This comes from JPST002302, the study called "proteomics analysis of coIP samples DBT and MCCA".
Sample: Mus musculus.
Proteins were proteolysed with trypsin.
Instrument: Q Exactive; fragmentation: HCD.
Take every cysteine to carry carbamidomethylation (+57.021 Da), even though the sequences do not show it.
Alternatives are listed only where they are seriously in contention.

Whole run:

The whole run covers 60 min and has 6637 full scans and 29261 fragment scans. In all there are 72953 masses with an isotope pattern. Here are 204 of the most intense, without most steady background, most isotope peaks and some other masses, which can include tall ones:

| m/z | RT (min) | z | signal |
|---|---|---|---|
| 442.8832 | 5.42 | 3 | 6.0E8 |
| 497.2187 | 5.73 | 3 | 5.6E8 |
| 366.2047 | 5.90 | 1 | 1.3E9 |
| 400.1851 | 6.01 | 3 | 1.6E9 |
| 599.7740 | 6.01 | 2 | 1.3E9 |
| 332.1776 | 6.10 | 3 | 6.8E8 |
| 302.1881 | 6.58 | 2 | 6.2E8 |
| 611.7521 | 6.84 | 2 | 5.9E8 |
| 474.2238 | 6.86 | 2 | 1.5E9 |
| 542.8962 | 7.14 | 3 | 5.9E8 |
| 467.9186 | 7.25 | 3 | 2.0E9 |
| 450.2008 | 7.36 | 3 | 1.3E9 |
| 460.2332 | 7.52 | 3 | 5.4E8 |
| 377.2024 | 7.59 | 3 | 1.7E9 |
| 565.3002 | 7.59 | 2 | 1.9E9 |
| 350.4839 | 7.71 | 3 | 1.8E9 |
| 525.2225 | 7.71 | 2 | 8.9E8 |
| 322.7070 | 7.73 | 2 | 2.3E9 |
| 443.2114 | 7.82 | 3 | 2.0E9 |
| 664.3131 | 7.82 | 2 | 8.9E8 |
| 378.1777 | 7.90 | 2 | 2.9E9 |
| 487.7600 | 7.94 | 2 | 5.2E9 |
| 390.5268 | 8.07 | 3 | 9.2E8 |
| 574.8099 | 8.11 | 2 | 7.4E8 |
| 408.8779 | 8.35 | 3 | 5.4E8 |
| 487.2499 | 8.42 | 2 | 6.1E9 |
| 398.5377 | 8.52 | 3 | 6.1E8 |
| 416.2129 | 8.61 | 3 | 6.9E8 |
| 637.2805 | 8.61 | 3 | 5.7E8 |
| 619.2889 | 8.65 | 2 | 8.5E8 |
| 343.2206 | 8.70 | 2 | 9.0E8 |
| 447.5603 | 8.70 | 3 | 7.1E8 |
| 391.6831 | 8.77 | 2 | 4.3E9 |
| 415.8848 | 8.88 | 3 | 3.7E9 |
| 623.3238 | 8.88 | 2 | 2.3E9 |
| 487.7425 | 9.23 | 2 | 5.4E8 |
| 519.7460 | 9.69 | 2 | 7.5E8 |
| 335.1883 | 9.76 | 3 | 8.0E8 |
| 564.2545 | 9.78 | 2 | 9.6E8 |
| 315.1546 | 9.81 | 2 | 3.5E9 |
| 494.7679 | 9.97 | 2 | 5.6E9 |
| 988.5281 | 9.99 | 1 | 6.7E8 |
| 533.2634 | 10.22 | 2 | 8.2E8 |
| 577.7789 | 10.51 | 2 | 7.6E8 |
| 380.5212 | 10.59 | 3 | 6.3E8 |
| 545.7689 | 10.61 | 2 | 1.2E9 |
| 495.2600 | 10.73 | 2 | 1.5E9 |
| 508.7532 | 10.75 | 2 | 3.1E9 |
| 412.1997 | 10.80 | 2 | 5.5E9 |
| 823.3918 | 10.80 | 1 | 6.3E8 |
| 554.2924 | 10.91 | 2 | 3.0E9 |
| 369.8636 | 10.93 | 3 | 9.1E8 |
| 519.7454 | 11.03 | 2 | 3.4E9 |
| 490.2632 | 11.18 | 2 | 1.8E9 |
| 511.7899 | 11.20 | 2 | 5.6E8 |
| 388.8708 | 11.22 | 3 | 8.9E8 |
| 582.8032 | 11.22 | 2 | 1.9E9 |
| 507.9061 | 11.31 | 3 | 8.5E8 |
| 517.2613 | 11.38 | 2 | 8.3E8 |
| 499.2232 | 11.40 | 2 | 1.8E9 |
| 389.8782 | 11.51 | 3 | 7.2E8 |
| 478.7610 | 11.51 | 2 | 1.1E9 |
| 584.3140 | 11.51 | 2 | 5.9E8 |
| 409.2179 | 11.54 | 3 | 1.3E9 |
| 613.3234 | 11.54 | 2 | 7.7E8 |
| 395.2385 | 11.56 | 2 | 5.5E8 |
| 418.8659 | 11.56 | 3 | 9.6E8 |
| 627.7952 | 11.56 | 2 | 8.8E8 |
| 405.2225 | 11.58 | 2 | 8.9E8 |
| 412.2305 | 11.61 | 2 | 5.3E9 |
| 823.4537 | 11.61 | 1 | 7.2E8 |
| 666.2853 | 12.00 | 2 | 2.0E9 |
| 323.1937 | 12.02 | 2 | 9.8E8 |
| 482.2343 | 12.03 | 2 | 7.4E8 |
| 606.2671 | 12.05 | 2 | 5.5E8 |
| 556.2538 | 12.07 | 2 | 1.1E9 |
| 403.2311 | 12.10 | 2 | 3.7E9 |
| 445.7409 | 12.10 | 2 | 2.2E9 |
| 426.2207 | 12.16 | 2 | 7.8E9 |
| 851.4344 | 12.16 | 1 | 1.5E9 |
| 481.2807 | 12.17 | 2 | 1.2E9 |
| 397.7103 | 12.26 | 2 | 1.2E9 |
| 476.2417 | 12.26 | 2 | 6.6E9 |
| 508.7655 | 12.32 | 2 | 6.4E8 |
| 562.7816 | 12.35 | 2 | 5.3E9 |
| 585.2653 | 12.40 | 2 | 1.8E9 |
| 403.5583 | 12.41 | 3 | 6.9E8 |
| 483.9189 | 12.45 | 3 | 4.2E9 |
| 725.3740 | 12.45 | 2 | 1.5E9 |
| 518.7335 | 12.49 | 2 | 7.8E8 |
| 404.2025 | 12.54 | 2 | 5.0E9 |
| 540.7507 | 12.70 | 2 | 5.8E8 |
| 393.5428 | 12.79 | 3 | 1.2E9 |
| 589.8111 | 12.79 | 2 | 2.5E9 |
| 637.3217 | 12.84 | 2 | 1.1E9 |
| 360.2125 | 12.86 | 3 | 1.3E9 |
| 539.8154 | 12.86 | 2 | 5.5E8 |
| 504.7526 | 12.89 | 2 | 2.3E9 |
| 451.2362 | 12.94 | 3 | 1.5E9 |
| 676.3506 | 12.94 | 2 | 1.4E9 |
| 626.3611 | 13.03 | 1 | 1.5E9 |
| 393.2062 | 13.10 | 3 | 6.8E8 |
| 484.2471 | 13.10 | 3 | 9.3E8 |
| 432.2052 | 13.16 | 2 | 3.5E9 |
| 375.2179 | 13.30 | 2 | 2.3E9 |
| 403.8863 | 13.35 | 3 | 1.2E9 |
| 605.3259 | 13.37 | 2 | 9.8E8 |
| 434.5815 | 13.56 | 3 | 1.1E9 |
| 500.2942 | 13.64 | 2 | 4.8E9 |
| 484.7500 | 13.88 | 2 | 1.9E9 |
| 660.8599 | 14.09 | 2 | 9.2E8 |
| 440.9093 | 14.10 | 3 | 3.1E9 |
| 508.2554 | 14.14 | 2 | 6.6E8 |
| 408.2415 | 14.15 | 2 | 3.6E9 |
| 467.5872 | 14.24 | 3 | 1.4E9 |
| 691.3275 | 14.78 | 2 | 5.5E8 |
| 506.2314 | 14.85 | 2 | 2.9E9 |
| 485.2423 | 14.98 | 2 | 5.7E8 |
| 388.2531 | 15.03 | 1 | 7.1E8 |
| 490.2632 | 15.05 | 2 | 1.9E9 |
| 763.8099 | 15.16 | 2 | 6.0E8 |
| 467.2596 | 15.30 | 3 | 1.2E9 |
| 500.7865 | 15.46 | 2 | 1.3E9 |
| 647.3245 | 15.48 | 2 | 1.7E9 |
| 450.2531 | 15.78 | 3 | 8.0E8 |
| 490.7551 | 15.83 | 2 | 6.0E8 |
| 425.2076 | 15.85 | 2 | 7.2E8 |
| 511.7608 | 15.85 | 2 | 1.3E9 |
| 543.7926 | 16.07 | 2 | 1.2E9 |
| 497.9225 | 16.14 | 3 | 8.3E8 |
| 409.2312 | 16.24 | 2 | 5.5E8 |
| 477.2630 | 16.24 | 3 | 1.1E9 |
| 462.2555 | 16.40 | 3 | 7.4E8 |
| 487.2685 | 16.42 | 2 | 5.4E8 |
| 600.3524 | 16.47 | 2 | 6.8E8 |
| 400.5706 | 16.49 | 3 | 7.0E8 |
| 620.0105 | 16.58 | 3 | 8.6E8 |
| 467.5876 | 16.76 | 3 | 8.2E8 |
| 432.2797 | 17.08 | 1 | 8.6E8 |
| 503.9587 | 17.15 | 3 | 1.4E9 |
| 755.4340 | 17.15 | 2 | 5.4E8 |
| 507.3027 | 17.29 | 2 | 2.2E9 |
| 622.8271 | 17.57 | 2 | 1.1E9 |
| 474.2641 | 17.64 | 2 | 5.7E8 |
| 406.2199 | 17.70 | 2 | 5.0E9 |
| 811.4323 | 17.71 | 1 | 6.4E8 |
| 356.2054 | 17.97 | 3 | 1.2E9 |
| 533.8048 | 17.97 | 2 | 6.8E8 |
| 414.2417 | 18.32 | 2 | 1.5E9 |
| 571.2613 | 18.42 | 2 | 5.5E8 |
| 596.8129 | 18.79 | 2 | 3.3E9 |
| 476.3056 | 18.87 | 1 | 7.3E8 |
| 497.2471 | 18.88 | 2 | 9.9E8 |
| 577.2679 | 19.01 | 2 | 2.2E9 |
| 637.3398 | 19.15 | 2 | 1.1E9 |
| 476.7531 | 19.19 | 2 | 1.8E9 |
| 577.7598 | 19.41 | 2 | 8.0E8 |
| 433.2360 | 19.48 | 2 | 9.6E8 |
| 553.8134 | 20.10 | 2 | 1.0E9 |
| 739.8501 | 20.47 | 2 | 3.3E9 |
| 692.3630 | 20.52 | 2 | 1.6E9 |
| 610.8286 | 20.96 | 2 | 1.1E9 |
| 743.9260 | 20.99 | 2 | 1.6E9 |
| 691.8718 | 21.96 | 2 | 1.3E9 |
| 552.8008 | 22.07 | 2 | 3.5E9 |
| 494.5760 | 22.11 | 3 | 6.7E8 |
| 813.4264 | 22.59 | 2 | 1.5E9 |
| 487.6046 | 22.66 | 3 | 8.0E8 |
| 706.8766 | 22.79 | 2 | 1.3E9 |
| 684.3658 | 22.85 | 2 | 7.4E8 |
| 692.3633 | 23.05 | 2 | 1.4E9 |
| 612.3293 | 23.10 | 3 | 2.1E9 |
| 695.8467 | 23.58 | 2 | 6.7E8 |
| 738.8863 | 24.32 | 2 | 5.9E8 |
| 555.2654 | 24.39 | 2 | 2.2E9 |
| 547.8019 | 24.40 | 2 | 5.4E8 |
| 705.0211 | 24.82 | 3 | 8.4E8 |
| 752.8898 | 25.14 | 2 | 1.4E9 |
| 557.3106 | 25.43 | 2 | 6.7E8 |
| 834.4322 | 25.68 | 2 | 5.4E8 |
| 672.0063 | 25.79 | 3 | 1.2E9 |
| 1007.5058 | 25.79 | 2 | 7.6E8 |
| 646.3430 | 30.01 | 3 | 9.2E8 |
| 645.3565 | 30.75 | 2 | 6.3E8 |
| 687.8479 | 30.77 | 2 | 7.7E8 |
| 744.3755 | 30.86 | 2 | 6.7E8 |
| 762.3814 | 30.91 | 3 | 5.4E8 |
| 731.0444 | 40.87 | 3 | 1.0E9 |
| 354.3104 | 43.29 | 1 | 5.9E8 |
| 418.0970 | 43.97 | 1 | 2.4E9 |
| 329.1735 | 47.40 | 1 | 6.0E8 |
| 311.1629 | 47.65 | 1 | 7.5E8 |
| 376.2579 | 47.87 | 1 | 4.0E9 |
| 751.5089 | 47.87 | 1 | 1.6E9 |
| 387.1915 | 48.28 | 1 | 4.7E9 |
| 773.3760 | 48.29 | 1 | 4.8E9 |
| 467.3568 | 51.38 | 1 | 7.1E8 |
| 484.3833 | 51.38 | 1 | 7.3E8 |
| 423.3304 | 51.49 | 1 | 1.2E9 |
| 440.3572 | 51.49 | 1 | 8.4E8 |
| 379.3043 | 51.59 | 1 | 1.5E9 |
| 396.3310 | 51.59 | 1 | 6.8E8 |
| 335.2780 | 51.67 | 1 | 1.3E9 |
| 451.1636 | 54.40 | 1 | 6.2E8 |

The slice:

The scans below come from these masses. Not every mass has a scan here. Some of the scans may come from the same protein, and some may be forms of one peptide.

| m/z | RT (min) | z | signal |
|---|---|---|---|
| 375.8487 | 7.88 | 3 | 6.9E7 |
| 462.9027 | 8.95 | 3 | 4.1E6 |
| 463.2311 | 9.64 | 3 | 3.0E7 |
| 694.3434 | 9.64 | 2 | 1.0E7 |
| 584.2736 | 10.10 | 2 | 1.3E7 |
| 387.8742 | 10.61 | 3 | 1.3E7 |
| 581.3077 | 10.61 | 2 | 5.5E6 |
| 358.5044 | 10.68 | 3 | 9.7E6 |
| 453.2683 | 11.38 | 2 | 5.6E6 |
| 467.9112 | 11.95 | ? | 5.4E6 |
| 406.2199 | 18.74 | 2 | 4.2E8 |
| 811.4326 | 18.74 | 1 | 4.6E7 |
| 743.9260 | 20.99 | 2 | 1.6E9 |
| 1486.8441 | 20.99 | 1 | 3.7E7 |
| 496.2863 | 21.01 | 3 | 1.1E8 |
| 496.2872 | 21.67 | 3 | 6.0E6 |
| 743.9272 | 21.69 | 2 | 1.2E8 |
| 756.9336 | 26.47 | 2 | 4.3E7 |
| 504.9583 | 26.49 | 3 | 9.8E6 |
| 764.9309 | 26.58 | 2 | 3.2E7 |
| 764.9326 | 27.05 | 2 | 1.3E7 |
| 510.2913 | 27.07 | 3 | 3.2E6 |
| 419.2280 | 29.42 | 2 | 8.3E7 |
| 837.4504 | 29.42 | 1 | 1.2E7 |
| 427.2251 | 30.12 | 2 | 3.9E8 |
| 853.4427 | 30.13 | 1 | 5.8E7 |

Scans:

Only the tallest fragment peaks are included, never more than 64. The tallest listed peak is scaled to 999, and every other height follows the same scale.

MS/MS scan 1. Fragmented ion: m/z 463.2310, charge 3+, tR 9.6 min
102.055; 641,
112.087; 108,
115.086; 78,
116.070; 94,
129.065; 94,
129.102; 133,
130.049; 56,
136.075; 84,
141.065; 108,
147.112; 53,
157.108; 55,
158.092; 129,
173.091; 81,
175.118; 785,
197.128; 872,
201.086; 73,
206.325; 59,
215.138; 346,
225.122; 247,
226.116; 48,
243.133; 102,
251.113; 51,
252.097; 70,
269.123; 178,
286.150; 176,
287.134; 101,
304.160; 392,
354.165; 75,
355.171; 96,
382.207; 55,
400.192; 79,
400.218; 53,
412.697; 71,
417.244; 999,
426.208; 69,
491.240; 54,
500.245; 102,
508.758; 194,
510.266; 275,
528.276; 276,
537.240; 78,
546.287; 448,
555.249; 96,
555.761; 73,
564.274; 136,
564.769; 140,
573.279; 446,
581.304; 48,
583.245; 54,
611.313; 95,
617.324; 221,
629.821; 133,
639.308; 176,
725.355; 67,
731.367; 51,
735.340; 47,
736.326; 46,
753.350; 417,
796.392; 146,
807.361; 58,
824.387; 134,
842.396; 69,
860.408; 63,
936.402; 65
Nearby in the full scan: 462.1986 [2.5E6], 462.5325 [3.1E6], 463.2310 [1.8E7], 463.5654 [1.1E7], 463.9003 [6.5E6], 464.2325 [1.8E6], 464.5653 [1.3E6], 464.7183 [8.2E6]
Fragment matches: 175.118: y1 +R | 304.160: y2 +E | 417.244: y3 +L | 546.287: y4 +E | 617.324: y5 +A | 731.367: y6 +N | 860.408: y7 +E | 508.758: y8 2+ +R | 573.279: y9 2+ +E | 629.821: y10 2+ +L | 243.133: b2 +Q[Deamidated]L | 528.276: b4 +ER | 842.396: b7 +ENA | 157.108: y1-H2O | 158.092: y1-NH3 | 286.150: y2-H2O | 287.134: y2-NH3 | 400.218: y3-NH3 | 500.245: y8-NH3 2+ | 564.274: y9-H2O 2+ | 564.769: y9-NH3 2+ | 225.122: b2-H2O | 354.165: b3-H2O | 510.266: b4-H2O | 639.308: b5-H2O | 753.350: b6-H2O | 824.387: b7-H2O | 412.697: b7-H2O 2+ | 102.055: a1 | 215.138: a2 | 173.091: int(AE-CO) | 201.086: int(AE) | 400.192: int(REN) | 112.087: imm. R-NH3
Likeliest peptide: Q[Deamidated]LERENAELER [99%]

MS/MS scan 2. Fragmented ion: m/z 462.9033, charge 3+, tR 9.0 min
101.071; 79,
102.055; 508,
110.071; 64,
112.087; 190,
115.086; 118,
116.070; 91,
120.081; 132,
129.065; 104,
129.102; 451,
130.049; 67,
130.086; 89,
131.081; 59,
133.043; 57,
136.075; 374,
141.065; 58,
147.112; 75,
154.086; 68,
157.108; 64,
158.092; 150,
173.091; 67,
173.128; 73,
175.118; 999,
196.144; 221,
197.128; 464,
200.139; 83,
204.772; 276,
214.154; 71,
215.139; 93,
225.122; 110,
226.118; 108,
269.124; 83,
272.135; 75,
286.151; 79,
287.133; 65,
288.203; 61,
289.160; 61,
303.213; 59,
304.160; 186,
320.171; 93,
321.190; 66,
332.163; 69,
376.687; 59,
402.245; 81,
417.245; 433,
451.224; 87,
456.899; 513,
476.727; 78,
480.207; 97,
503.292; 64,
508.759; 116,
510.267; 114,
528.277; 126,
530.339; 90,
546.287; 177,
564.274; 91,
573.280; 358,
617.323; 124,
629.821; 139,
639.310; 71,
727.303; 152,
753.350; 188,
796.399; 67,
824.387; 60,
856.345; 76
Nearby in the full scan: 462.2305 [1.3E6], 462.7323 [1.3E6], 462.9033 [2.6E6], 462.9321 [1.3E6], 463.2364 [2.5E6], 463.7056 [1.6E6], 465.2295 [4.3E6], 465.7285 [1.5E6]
Relative to scan 1, this peptide measures about 0.98 Da lighter. The peaks in common include scan 1's y1, y2, y3, y4, y5, y8 2+, y9 2+ and y10 2+.
Fragment matches: 175.118: y1 +R | 304.160: y2 +E | 417.245: y3 +L | 546.287: y4 +E | 617.323: y5 +A | 508.759: y8 2+ +REN | 573.280: y9 2+ +E | 629.821: y10 2+ +L | 157.108: y1-H2O | 158.092: y1-NH3 | 286.151: y2-H2O | 287.133: y2-NH3 | 528.277: y4-H2O | 564.274: y9-H2O 2+ | 225.122: b2-NH3 | 510.267: b4-NH3 | 639.310: b5-NH3 | 753.350: b6-NH3 | 376.687: b6-H2O 2+ | 824.387: b7-NH3 | 476.727: b8-H2O 2+ | 101.071: a1 | 214.154: a2 | 456.899: p-H2O 3+ | 102.055: imm. E | 112.087: imm. R-NH3
Likeliest peptide: QLERENAELER [99%]

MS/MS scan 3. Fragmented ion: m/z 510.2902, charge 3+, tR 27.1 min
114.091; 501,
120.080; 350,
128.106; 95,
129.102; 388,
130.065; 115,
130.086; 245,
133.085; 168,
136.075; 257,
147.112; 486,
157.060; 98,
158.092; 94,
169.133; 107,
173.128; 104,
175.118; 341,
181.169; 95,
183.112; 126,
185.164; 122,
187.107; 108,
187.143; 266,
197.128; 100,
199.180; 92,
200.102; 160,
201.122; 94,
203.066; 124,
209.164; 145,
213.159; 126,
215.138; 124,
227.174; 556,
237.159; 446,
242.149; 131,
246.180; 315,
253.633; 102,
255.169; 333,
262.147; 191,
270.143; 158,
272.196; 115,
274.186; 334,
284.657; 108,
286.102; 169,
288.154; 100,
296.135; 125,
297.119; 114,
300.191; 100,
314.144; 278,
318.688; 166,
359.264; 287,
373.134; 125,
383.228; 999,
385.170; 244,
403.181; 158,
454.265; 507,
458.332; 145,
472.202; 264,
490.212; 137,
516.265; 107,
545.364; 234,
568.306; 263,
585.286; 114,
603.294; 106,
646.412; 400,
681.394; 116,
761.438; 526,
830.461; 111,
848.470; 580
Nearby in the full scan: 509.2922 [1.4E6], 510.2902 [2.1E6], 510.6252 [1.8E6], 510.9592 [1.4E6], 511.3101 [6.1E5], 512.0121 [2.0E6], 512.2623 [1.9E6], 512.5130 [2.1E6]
Fragment matches: 147.112: y1 +K | 246.180: y2 +V | 359.264: y3 +I | 458.332: y4 +V | 545.364: y5 +S | 646.412: y6 +T | 761.438: y7 +D | 848.470: y8 +S | 255.169: b2 +[Acetyl]-VL | 383.228: b3 +Q | 454.265: b4 +A | 568.306: b5 +N | 681.394: b6 +I | 129.102: y1-H2O | 130.086: y1-NH3 | 830.461: y8-H2O | 237.159: b2-H2O | 114.091: a1 | 227.174: a2 | 173.128: int(IS-CO) | 183.112: int(IS-H2O) | 185.164: int(VI-CO) | 187.107: int(SV) | 200.102: int(QA) | 201.122: int(IS) | 203.066: int(SD) | 213.159: int(VI) | 242.149: int(LQ) | 270.143: int(TSV-H2O) | 288.154: int(TSV) | 300.191: int(SVI) | 314.144: int(QAN) | 403.181: int(DTSV)
Likeliest peptide: [Acetyl]-VLQANISDTSVIVK [90%]

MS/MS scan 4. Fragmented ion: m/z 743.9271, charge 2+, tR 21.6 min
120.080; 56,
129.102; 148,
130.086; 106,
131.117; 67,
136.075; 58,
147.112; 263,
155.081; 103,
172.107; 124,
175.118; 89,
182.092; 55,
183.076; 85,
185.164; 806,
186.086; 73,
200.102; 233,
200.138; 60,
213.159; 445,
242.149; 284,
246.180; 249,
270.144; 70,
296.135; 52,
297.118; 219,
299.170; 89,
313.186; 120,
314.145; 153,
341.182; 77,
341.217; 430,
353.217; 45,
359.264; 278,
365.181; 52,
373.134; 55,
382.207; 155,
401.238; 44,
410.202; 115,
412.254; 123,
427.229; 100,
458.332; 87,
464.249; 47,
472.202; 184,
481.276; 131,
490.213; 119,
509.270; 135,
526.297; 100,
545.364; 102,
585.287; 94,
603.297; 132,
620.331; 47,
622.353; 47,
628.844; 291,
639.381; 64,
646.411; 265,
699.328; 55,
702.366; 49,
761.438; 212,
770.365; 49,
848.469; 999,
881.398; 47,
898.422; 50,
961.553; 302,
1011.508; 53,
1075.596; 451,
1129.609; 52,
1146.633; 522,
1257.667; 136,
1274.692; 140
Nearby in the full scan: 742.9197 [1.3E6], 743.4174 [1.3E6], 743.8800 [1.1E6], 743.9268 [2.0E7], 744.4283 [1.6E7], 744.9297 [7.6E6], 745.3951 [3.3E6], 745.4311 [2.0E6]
Compared with scan 3, this peptide measures about 42.01 Da lighter. Shared peaks include scan 3's y1, y2, y3, y4, y5, y6, y7 and y8. Shifted by that mass: that scan's b2 to 213.159, b3 to 341.217, b4 to 412.254, b5 to 526.297, b6 to 639.381.
Fragment matches: 147.112: y1 +K | 246.180: y2 +V | 359.264: y3 +I | 458.332: y4 +V | 545.364: y5 +S | 646.411: y6 +T | 761.438: y7 +D | 848.469: y8 +S | 961.553: y9 +I | 481.276: y9 2+ | 1075.596: y10 +N | 1146.633: y11 +A | 1274.692: y12 +Q | 213.159: b2 +VL | 341.217: b3 +Q | 412.254: b4 +A | 526.297: b5 +N | 639.381: b6 +I | 129.102: y1-H2O | 130.086: y1-NH3 | 1129.609: y11-NH3 | 1257.667: y12-NH3 | 628.844: y12-H2O 2+ | 509.270: b5-NH3 | 622.353: b6-NH3 | 1011.508: b10-H2O | 185.164: a2 | 172.107: int(QA-CO) | 186.086: int(AN) | 200.102: int(QA) | 242.149: int(LQ) | 299.170: int(ANI) | 313.186: int(LQA) | 314.145: int(QAN) | 401.238: int(TSVI) | 427.229: int(LQAN)
Likeliest peptide: VLQANISDTSVIVK [99%]

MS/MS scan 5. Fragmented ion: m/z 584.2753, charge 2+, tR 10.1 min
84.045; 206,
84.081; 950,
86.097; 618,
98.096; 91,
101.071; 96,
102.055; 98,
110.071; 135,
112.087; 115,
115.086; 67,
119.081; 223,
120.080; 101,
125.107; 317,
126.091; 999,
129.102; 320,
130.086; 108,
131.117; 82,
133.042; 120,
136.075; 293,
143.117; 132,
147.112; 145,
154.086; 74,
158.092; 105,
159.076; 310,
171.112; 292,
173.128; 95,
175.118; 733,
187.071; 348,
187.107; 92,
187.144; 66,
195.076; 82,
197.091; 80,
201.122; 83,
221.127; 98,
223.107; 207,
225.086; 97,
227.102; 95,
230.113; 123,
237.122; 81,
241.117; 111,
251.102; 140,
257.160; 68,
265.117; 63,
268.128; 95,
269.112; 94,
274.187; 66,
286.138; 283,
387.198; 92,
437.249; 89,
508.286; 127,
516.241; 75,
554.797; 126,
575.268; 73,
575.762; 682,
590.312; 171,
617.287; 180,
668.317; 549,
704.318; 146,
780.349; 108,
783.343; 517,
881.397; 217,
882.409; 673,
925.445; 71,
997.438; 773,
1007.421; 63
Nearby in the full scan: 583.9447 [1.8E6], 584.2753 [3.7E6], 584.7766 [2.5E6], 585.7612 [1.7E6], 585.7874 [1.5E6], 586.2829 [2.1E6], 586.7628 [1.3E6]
Fragment matches: 175.118: y1 +R | 274.187: y2 +V | 437.249: y3 +Y | 508.286: y4 +A | 668.317: y5 +C | 783.343: y6 +D | 882.409: y7 +V | 997.438: y8 +D | 171.112: b1 +[Acetyl]-K | 286.138: b2 +D | 158.092: y1-NH3 | 257.160: y2-NH3 | 268.128: b2-H2O | 269.112: b2-NH3 | 143.117: a1 | 575.268: p-H2O 2+ | 575.762: p-NH3 2+ | 84.081: imm. K-NH3 | 112.087: imm. R-NH3 | 133.042: imm. C(cam) | 136.075: imm. Y
Likeliest peptide: [Acetyl]-KDVDCAYVR [90%]

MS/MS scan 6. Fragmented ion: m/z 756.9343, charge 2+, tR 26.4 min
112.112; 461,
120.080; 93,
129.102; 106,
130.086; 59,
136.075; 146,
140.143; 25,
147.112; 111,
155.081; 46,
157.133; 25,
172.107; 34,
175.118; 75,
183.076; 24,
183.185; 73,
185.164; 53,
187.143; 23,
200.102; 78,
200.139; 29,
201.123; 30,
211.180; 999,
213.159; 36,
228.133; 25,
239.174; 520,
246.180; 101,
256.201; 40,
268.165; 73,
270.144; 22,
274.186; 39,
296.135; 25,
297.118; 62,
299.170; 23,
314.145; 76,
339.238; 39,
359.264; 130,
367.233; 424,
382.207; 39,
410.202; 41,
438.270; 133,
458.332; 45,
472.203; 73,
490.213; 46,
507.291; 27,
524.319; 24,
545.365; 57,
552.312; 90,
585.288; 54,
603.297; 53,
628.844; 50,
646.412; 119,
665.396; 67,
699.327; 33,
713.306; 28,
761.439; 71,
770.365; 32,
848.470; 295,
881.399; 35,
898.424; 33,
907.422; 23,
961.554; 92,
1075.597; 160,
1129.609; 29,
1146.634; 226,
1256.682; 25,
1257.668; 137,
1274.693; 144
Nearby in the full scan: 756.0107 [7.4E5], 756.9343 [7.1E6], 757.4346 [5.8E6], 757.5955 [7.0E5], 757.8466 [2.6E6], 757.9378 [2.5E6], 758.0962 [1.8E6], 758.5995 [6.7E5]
Against scan 4, the neutral mass is about 26.01 Da heavier. The peaks in common include that scan's y5, y6, y7, y8, y9, y10, y11 and y12. Shifted by that mass: scan 4's b2 to 239.174, b3 to 367.233, b4 to 438.270, b5 to 552.312, b6 to 665.396.
Fragment matches: 147.112: y1 +K | 246.180: y2 +V | 359.264: y3 +I | 458.332: y4 +V | 545.365: y5 +S | 646.412: y6 +T | 761.439: y7 +D | 848.470: y8 +S | 961.554: y9 +I | 1075.597: y10 +N | 1146.634: y11 +A | 1274.693: y12 +Q | 239.174: b2 +[Delta:H(2)C(2)]-VL | 367.233: b3 +Q | 438.270: b4 +A | 552.312: b5 +N | 665.396: b6 +I | 129.102: y1-H2O | 130.086: y1-NH3 | 1129.609: y11-NH3 | 1256.682: y12-H2O | 1257.668: y12-NH3 | 628.844: y12-H2O 2+ | 211.180: a2 | 339.238: a3 | 524.319: a5 | 172.107: int(QA-CO) | 185.164: int(VI-CO) | 200.102: int(QA) | 200.139: int(NI-CO) | 201.123: int(IS) | 213.159: int(VI) | 228.133: int(NI) | 299.170: int(ANI) | 314.145: int(QAN)
Likeliest peptide: [Delta:H(2)C(2)]-VLQANISDTSVIVK [85%]

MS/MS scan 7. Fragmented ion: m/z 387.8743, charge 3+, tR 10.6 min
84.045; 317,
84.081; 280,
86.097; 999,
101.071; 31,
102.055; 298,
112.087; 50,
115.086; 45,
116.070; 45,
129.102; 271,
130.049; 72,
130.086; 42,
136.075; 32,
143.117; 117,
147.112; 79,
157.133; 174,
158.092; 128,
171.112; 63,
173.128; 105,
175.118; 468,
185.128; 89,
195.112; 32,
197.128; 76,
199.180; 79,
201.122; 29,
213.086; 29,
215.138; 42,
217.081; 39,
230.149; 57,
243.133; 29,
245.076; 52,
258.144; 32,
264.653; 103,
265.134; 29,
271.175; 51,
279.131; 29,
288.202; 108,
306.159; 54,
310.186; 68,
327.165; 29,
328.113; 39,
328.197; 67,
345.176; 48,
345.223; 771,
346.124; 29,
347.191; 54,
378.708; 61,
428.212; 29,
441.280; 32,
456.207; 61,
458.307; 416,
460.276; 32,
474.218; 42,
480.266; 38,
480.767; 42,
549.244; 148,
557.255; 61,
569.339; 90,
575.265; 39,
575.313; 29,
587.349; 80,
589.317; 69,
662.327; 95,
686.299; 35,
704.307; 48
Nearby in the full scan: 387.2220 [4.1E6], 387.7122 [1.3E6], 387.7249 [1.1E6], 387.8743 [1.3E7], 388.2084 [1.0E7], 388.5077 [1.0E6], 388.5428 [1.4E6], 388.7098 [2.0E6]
Fragment matches: 175.118: y1 +R | 288.202: y2 +L | 345.223: y3 +G | 458.307: y4 +L | 587.349: y5 +E | 230.149: b2 +TK | 345.176: b3 +D | 474.218: b4 +E | 575.265: b5 +T | 704.307: b6 +E | 158.092: y1-NH3 | 271.175: y2-NH3 | 328.197: y3-NH3 | 441.280: y4-NH3 | 569.339: y5-H2O | 327.165: b3-H2O | 456.207: b4-H2O | 557.255: b5-H2O | 279.131: b5-H2O 2+ | 686.299: b6-H2O | 143.117: int(LG-CO) | 171.112: int(LG) | 215.138: int(EL-CO) | 217.081: int(DE-CO) | 243.133: int(EL) | 245.076: int(DE) | 328.113: int(DET-H2O) | 346.124: int(DET) | 84.045: imm. E-H2O | 84.081: imm. K-NH3 | 86.097: imm. L/I | 102.055: imm. E | 112.087: imm. R-NH3
Likeliest peptide: TKDETELGLR [75%]

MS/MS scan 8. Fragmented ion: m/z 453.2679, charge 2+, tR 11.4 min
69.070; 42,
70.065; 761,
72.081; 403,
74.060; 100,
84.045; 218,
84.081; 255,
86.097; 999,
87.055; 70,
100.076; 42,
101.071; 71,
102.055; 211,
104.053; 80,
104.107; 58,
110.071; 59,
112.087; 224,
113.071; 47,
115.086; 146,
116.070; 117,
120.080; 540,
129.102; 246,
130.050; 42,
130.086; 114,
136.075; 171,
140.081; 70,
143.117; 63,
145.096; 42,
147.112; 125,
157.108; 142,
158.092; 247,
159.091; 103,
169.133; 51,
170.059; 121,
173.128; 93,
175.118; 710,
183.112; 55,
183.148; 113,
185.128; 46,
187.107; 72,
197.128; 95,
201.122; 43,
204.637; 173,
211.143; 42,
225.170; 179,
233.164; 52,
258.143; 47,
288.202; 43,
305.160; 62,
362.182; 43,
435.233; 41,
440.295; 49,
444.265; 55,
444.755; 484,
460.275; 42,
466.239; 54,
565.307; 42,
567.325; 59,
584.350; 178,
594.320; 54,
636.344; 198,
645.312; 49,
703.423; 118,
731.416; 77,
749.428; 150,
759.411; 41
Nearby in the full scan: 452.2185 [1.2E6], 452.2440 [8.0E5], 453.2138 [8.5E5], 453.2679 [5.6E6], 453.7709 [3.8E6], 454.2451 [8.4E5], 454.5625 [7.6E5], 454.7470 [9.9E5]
Fragment matches: 175.118: y1 +R | 466.239: y4 +SGF | 565.307: y5 +V | 636.344: y6 +A | 749.428: y7 +I | 440.295: b4 | 584.350: b6 +SG | 731.416: b7 +F | 157.108: y1-H2O | 158.092: y1-NH3 | 305.160: y2-NH3 | 362.182: y3-NH3 | 567.325: b6-NH3 | 703.423: a7 | 444.265: p-H2O 2+ | 444.755: p-NH3 2+ | 185.128: int(IA) | 187.107: int(VS) | 258.143: int(AVS) | 72.081: imm. V | 86.097: imm. L/I | 112.087: imm. R-NH3 | 120.080: imm. F
Likeliest peptide: RIAVSGFR [99%]

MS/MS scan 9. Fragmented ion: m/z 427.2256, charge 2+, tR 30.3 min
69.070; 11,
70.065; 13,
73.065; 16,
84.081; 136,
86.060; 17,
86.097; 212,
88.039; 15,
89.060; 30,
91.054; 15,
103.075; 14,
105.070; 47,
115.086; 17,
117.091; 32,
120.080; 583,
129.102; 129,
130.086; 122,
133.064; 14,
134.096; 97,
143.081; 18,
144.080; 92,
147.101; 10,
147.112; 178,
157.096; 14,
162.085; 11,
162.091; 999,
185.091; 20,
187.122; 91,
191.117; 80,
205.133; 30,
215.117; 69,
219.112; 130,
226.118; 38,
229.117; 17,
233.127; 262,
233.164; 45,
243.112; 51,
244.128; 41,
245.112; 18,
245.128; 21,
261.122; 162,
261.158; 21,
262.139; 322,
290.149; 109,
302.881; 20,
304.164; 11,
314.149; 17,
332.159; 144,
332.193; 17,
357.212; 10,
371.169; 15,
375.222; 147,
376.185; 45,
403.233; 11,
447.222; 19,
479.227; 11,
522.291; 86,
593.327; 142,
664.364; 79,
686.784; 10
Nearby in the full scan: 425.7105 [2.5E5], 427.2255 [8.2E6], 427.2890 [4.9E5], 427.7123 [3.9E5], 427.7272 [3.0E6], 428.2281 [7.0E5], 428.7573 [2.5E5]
Fragment matches: 147.112: y1 +K | 262.139: y2 +D | 375.222: y3 +I | 522.291: y4 +F | 593.327: y5 +A | 664.364: y6 +A | 261.122: b2 +[Acetyl]-FA | 332.159: b3 +A | 479.227: b4 +F | 129.102: y1-H2O | 130.086: y1-NH3 | 244.128: y2-H2O | 245.112: y2-NH3 | 357.212: y3-H2O | 243.112: b2-H2O | 314.149: b3-H2O | 162.091: a1 | 233.127: a2 | 304.164: a3 | 115.086: int(AA-CO) | 143.081: int(AA) | 191.117: int(AF-CO) | 219.112: int(AF) | 229.117: int(ID) | 233.164: int(FI-CO) | 261.158: int(FI) | 290.149: int(AAF) | 332.193: int(AFI) | 376.185: int(FID) | 403.233: int(AAFI) | 447.222: int(AFID) | 84.081: imm. K-NH3 | 86.097: imm. L/I | 88.039: imm. D | 120.080: imm. F
Likeliest peptide: [Acetyl]-FAAFIDK [90%]

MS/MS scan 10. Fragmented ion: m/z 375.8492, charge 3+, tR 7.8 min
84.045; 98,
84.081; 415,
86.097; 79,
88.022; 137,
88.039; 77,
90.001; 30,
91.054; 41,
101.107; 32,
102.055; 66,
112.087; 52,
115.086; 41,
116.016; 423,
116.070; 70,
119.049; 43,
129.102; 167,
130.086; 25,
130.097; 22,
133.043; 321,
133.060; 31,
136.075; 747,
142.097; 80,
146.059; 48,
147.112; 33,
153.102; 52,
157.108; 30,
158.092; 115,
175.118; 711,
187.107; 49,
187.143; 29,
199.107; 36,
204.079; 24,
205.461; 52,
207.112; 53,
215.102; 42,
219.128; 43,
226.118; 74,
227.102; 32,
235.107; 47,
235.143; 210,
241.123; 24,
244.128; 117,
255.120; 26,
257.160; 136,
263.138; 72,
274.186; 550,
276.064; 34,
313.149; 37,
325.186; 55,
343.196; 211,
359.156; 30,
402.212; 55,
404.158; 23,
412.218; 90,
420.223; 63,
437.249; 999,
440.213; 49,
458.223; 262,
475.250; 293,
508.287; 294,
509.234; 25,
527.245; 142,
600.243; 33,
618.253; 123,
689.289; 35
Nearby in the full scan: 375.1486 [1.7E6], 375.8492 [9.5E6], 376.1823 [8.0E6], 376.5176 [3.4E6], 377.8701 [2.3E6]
Against scan 5, this peptide measures about 42.01 Da lighter. Shared peaks include that scan's y1, y2, y3 and y4. Moved by the same mass: that scan's b2 to 244.128.
Fragment matches: 175.118: y1 +R | 274.186: y2 +V | 437.249: y3 +Y | 219.128: y3 2+ | 508.287: y4 +A | 244.128: b2 +KD | 343.196: b3 +V | 458.223: b4 +D | 618.253: b5 +C | 689.289: b6 +A | 157.108: y1-H2O | 158.092: y1-NH3 | 257.160: y2-NH3 | 420.223: y3-NH3 | 226.118: b2-H2O | 227.102: b2-NH3 | 325.186: b3-H2O | 440.213: b4-H2O | 600.243: b5-H2O | 101.107: a1 | 187.107: int(DV-CO) | 207.112: int(AY-CO) | 215.102: int(DV) | 235.107: int(AY) | 235.143: int(YV-CO) | 263.138: int(YV) | 276.064: int(DC) | 84.081: imm. K-NH3 | 88.039: imm. D | 112.087: imm. R-NH3 | 133.043: imm. C(cam) | 136.075: imm. Y
Likeliest peptide: KDVDCAYVR [99%]

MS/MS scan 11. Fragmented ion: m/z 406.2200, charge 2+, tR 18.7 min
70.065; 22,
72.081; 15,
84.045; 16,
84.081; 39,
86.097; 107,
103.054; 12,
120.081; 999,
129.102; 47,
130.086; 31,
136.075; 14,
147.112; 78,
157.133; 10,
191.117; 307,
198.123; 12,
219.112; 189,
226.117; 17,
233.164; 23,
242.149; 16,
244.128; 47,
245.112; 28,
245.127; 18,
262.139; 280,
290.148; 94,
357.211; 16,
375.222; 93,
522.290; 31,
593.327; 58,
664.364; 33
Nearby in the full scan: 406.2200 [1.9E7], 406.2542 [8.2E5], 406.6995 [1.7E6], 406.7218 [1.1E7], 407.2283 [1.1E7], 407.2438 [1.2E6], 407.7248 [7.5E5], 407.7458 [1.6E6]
Compared with scan 9, the neutral mass is about 42.01 Da lighter. Recurring here: that scan's y1, y2, y3, y4, y5 and y6. Moved by the same mass: that scan's b2 to 219.112, b3 to 290.148.
Fragment matches: 147.112: y1 +K | 262.139: y2 +D | 375.222: y3 +I | 522.290: y4 +F | 593.327: y5 +A | 664.364: y6 +A | 219.112: b2 +FA | 290.148: b3 +A | 129.102: y1-H2O | 130.086: y1-NH3 | 244.128: y2-H2O | 245.112: y2-NH3 | 357.211: y3-H2O | 191.117: a2 | 84.081: imm. K-NH3 | 86.097: imm. L/I | 120.081: imm. F
Likeliest peptide: FAAFIDK [99%]

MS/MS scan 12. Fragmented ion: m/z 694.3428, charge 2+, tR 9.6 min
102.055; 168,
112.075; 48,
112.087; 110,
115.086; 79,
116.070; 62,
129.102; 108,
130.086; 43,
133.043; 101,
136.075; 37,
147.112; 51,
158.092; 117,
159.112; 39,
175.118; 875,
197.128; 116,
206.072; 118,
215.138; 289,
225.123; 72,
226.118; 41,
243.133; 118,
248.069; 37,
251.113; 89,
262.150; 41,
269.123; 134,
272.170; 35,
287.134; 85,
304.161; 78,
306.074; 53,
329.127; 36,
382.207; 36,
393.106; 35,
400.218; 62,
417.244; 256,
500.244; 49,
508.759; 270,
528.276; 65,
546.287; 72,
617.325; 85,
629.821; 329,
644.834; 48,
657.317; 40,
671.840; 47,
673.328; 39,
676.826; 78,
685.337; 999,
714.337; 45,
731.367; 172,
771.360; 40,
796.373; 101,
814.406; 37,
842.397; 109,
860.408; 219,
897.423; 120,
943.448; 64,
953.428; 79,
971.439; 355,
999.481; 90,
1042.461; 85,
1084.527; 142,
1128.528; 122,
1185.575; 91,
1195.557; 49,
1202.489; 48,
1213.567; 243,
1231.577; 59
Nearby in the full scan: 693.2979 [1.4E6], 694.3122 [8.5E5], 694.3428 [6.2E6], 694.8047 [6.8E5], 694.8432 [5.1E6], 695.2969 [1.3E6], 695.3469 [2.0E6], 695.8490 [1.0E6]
The same neutral mass as scan 1, at another charge and at about the same time. The peaks in common include that scan's y2, y3, y4, y5, y6, y7, y8 2+ and y10 2+.
Fragment matches: 175.118: y1 +R | 304.161: y2 +E | 417.244: y3 +L | 546.287: y4 +E | 617.325: y5 +A | 731.367: y6 +N | 860.408: y7 +E | 508.759: y8 2+ +R | 629.821: y10 2+ +LE | 243.133: b2 +Q[Deamidated]L | 528.276: b4 +ER | 657.317: b5 +E | 771.360: b6 +N | 842.397: b7 +A | 971.439: b8 +E | 1084.527: b9 +L | 1213.567: b10 +E | 158.092: y1-NH3 | 287.134: y2-NH3 | 400.218: y3-NH3 | 714.337: y6-NH3 | 999.481: y8-NH3 | 500.244: y8-NH3 2+ | 1128.528: y9-NH3 | 225.123: b2-H2O | 953.428: b8-H2O | 1195.557: b10-H2O | 102.055: a1 | 215.138: a2 | 814.406: a7 | 943.448: a8 | 1185.575: a10 | 685.337: p-H2O 2+ | 112.087: imm. R-NH3
Likeliest peptide: Q[Deamidated]LERENAELER [99%]

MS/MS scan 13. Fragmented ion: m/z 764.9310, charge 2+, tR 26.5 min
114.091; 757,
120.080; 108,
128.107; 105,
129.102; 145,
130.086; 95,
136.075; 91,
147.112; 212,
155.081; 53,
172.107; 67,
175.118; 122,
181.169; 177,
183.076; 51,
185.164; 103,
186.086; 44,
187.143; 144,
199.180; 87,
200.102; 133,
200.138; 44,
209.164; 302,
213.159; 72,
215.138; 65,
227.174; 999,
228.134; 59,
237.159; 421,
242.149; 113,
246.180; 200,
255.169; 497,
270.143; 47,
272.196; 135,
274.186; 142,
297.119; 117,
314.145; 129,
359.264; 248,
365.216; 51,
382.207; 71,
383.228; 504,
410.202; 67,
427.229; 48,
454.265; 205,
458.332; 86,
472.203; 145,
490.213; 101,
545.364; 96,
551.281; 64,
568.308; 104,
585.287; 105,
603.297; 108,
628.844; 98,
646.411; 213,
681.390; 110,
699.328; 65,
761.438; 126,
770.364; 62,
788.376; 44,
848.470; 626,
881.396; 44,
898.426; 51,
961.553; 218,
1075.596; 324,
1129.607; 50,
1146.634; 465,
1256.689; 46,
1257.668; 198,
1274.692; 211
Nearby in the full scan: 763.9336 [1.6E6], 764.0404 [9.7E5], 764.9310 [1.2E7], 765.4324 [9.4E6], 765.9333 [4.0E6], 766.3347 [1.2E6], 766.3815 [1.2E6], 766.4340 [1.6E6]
Same neutral mass as scan 3, in a different charge state. Recurring here: that scan's y1, y2, y3, y4, y5, y6, y7 and y8.
Fragment matches: 147.112: y1 +K | 246.180: y2 +V | 359.264: y3 +I | 458.332: y4 +V | 545.364: y5 +S | 646.411: y6 +T | 761.438: y7 +D | 848.470: y8 +S | 961.553: y9 +I | 1075.596: y10 +N | 1146.634: y11 +A | 1274.692: y12 +Q | 255.169: b2 +[Acetyl]-VL | 383.228: b3 +Q | 454.265: b4 +A | 568.308: b5 +N | 681.390: b6 +I | 129.102: y1-H2O | 130.086: y1-NH3 | 1129.607: y11-NH3 | 1256.689: y12-H2O | 1257.668: y12-NH3 | 628.844: y12-H2O 2+ | 237.159: b2-H2O | 365.216: b3-H2O | 551.281: b5-NH3 | 114.091: a1 | 227.174: a2 | 172.107: int(QA-CO) | 185.164: int(VI-CO) | 186.086: int(AN) | 200.102: int(QA) | 200.138: int(NI-CO) | 213.159: int(VI) | 228.134: int(NI) | 242.149: int(LQ) | 314.145: int(QAN) | 427.229: int(LQAN)
Likeliest peptide: [Acetyl]-VLQANISDTSVIVK [60%]

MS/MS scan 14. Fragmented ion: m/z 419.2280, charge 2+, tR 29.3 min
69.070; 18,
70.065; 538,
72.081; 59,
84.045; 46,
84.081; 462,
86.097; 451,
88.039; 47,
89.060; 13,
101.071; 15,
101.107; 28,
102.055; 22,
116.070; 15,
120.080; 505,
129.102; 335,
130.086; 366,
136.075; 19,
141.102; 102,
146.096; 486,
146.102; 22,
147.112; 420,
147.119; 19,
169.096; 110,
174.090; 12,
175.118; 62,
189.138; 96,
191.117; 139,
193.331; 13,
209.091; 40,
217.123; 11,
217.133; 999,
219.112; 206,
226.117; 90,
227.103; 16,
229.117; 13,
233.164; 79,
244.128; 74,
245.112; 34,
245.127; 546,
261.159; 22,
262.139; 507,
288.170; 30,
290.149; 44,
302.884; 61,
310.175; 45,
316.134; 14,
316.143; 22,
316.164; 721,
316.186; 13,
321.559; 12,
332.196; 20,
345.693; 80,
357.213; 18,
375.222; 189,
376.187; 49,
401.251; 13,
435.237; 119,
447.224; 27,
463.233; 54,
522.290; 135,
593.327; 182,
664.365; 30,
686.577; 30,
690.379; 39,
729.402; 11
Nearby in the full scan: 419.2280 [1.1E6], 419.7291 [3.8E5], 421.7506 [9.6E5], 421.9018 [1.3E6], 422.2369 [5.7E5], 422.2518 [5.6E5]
Against scan 11, the neutral mass is about 26.02 Da heavier. Shared peaks include scan 11's y1, y2, y3, y4, y5 and y6. Shifted by that mass: scan 11's b2 to 245.127, b3 to 316.164.
Fragment matches: 147.112: y1 +K | 262.139: y2 +D | 375.222: y3 +I | 522.290: y4 +F | 593.327: y5 +A | 664.365: y6 +A | 174.090: b1 +[Delta:H(2)C(2)]-F | 245.127: b2 +A | 316.164: b3 +A | 463.233: b4 +F | 129.102: y1-H2O | 130.086: y1-NH3 | 244.128: y2-H2O | 245.112: y2-NH3 | 357.213: y3-H2O | 146.096: a1 | 217.133: a2 | 288.170: a3 | 435.237: a4 | 191.117: int(AF-CO) | 219.112: int(AF) | 229.117: int(ID) | 233.164: int(FI-CO) | 261.159: int(FI) | 290.149: int(AAF) | 332.196: int(AFI) | 376.187: int(FID) | 447.224: int(AFID) | 84.081: imm. K-NH3 | 86.097: imm. L/I | 88.039: imm. D | 101.107: imm. K | 120.080: imm. F
Likeliest peptide: [Delta:H(2)C(2)]-FAAFIDK [90%]

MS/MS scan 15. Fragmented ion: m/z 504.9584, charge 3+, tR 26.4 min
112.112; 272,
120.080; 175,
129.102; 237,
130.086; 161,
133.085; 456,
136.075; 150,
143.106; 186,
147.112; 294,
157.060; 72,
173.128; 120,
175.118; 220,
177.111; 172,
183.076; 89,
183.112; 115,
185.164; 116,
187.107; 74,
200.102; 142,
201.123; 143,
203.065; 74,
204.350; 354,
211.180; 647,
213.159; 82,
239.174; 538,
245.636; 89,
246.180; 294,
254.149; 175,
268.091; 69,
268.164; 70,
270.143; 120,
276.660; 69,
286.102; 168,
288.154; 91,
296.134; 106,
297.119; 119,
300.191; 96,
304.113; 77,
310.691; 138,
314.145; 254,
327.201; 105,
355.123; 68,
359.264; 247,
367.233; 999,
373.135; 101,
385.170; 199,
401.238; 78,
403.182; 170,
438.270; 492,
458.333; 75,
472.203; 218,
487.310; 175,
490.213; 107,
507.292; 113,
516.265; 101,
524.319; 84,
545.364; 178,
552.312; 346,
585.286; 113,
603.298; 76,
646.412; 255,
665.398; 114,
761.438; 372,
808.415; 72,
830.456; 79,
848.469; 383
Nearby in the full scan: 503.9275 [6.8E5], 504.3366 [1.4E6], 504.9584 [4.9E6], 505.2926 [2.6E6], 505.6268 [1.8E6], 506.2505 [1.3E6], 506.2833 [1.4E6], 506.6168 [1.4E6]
The same neutral mass as scan 6, at another charge and at about the same time. Shared peaks include that scan's y1, y2, y3, y4, y5, y6, y7 and y8.
Fragment matches: 147.112: y1 +K | 246.180: y2 +V | 359.264: y3 +I | 458.333: y4 +V | 545.364: y5 +S | 646.412: y6 +T | 761.438: y7 +D | 848.469: y8 +S | 239.174: b2 +[Delta:H(2)C(2)]-VL | 367.233: b3 +Q | 438.270: b4 +A | 552.312: b5 +N | 665.398: b6 +I | 129.102: y1-H2O | 130.086: y1-NH3 | 830.456: y8-H2O | 211.180: a2 | 524.319: a5 | 173.128: int(IS-CO) | 183.112: int(IS-H2O) | 185.164: int(VI-CO) | 187.107: int(SV) | 200.102: int(QA) | 201.123: int(IS) | 203.065: int(SD) | 213.159: int(VI) | 270.143: int(TSV-H2O) | 286.102: int(SDT-H2O) | 288.154: int(TSV) | 300.191: int(SVI) | 304.113: int(SDT) | 314.145: int(QAN) | 401.238: int(TSVI) | 403.182: int(DTSV)
Likeliest peptide: [Delta:H(2)C(2)]-VLQANISDTSVIVK [90%]

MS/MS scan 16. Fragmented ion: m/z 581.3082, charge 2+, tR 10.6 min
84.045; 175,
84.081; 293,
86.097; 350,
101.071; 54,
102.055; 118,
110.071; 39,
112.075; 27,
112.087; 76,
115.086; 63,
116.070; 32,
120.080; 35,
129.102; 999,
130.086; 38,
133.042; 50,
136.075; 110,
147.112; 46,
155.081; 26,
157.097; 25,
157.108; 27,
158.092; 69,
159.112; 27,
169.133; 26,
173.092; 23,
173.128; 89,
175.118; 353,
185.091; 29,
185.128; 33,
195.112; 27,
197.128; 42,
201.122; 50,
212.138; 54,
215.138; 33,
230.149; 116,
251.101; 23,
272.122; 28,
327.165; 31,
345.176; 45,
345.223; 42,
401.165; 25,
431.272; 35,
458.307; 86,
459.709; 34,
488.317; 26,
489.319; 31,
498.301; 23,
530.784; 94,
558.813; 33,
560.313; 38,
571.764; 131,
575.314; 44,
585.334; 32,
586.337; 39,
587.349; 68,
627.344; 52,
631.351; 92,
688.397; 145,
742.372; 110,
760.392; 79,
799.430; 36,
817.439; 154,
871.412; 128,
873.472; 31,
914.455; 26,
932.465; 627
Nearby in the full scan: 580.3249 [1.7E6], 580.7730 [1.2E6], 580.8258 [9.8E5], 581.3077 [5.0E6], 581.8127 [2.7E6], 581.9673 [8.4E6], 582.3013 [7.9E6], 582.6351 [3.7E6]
Fragment matches: 175.118: y1 +R | 345.223: y3 +GL | 458.307: y4 +L | 587.349: y5 +E | 688.397: y6 +T | 817.439: y7 +E | 932.465: y8 +D | 530.784: y9 2+ +K | 230.149: b2 +TK | 345.176: b3 +D | 157.108: y1-H2O | 158.092: y1-NH3 | 799.430: y7-H2O | 914.455: y8-H2O | 212.138: b2-H2O | 327.165: b3-H2O | 84.045: imm. E-H2O | 84.081: imm. K-NH3 | 86.097: imm. L/I | 102.055: imm. E | 112.087: imm. R-NH3
Likeliest peptide: TKDETELGLR [75%]

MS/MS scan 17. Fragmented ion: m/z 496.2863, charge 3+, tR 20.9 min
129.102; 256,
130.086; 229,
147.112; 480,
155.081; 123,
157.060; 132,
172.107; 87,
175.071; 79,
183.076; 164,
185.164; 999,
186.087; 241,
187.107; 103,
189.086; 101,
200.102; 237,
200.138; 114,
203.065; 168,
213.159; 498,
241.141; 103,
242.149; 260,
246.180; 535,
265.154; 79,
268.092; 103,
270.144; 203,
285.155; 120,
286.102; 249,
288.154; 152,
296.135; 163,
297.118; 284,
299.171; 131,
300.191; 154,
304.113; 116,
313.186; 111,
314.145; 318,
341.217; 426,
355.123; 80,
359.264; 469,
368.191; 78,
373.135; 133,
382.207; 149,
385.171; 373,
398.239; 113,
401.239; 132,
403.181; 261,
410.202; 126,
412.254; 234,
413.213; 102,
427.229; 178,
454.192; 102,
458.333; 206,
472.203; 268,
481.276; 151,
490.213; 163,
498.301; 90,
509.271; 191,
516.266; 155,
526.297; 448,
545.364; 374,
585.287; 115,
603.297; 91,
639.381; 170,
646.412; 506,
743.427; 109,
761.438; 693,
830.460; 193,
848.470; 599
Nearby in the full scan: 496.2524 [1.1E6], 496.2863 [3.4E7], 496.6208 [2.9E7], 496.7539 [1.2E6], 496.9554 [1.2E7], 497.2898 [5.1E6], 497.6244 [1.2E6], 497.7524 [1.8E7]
The same neutral mass as scan 4, at another charge. Recurring here: scan 4's y2, y3, y4, y5, y6, y7, y8 and y9 2+.
Fragment matches: 147.112: y1 +K | 246.180: y2 +V | 359.264: y3 +I | 458.333: y4 +V | 545.364: y5 +S | 646.412: y6 +T | 761.438: y7 +D | 848.470: y8 +S | 481.276: y9 2+ +I | 213.159: b2 +VL | 341.217: b3 +Q | 412.254: b4 +A | 526.297: b5 +N | 639.381: b6 +I | 129.102: y1-H2O | 130.086: y1-NH3 | 743.427: y7-H2O | 830.460: y8-H2O | 509.271: b5-NH3 | 185.164: a2 | 498.301: a5 | 172.107: int(QA-CO) | 175.071: int(SD-CO) | 186.087: int(AN) | 187.107: int(SV) | 189.086: int(TS) | 200.102: int(QA) | 203.065: int(SD) | 242.149: int(LQ) | 270.144: int(TSV-H2O) | 286.102: int(SDT-H2O) | 288.154: int(TSV) | 299.171: int(ANI) | 300.191: int(SVI) | 304.113: int(SDT) | 313.186: int(LQA) | 314.145: int(QAN) | 401.239: int(TSVI) | 403.181: int(DTSV) | 427.229: int(LQAN)
Likeliest peptide: VLQANISDTSVIVK [99%]

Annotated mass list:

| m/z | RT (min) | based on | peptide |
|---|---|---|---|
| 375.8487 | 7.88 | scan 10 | KDVDCAYVR |
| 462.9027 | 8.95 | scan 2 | QLERENAELER |
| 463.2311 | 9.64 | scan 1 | Q[Deamidated]LERENAELER |
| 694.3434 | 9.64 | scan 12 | Q[Deamidated]LERENAELER |
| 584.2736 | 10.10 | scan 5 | [Acetyl]-KDVDCAYVR |
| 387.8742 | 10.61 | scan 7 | TKDETELGLR (uncertain) |
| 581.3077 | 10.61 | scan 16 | TKDETELGLR (uncertain) |
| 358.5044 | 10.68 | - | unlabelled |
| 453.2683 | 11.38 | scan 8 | RIAVSGFR |
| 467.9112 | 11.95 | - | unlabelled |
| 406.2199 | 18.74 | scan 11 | FAAFIDK |
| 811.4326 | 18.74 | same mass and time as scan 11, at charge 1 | FAAFIDK |
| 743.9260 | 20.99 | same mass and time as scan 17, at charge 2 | VLQANISDTSVIVK |
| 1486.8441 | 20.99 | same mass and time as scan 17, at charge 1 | VLQANISDTSVIVK |
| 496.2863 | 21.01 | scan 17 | VLQANISDTSVIVK |
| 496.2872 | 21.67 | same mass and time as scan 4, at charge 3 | VLQANISDTSVIVK |
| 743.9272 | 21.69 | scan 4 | VLQANISDTSVIVK |
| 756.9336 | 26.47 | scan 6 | [Delta:H(2)C(2)]-VLQANISDTSVIVK |
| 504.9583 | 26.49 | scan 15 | [Delta:H(2)C(2)]-VLQANISDTSVIVK |
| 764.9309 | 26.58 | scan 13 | [Acetyl]-VLQANISDTSVIVK (uncertain) |
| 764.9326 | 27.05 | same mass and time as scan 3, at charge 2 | [Acetyl]-VLQANISDTSVIVK |
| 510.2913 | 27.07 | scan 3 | [Acetyl]-VLQANISDTSVIVK |
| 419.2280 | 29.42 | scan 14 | [Delta:H(2)C(2)]-FAAFIDK |
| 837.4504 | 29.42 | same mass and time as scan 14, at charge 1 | [Delta:H(2)C(2)]-FAAFIDK |
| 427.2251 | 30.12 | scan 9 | [Acetyl]-FAAFIDK |
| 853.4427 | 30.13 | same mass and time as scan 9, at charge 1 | [Acetyl]-FAAFIDK |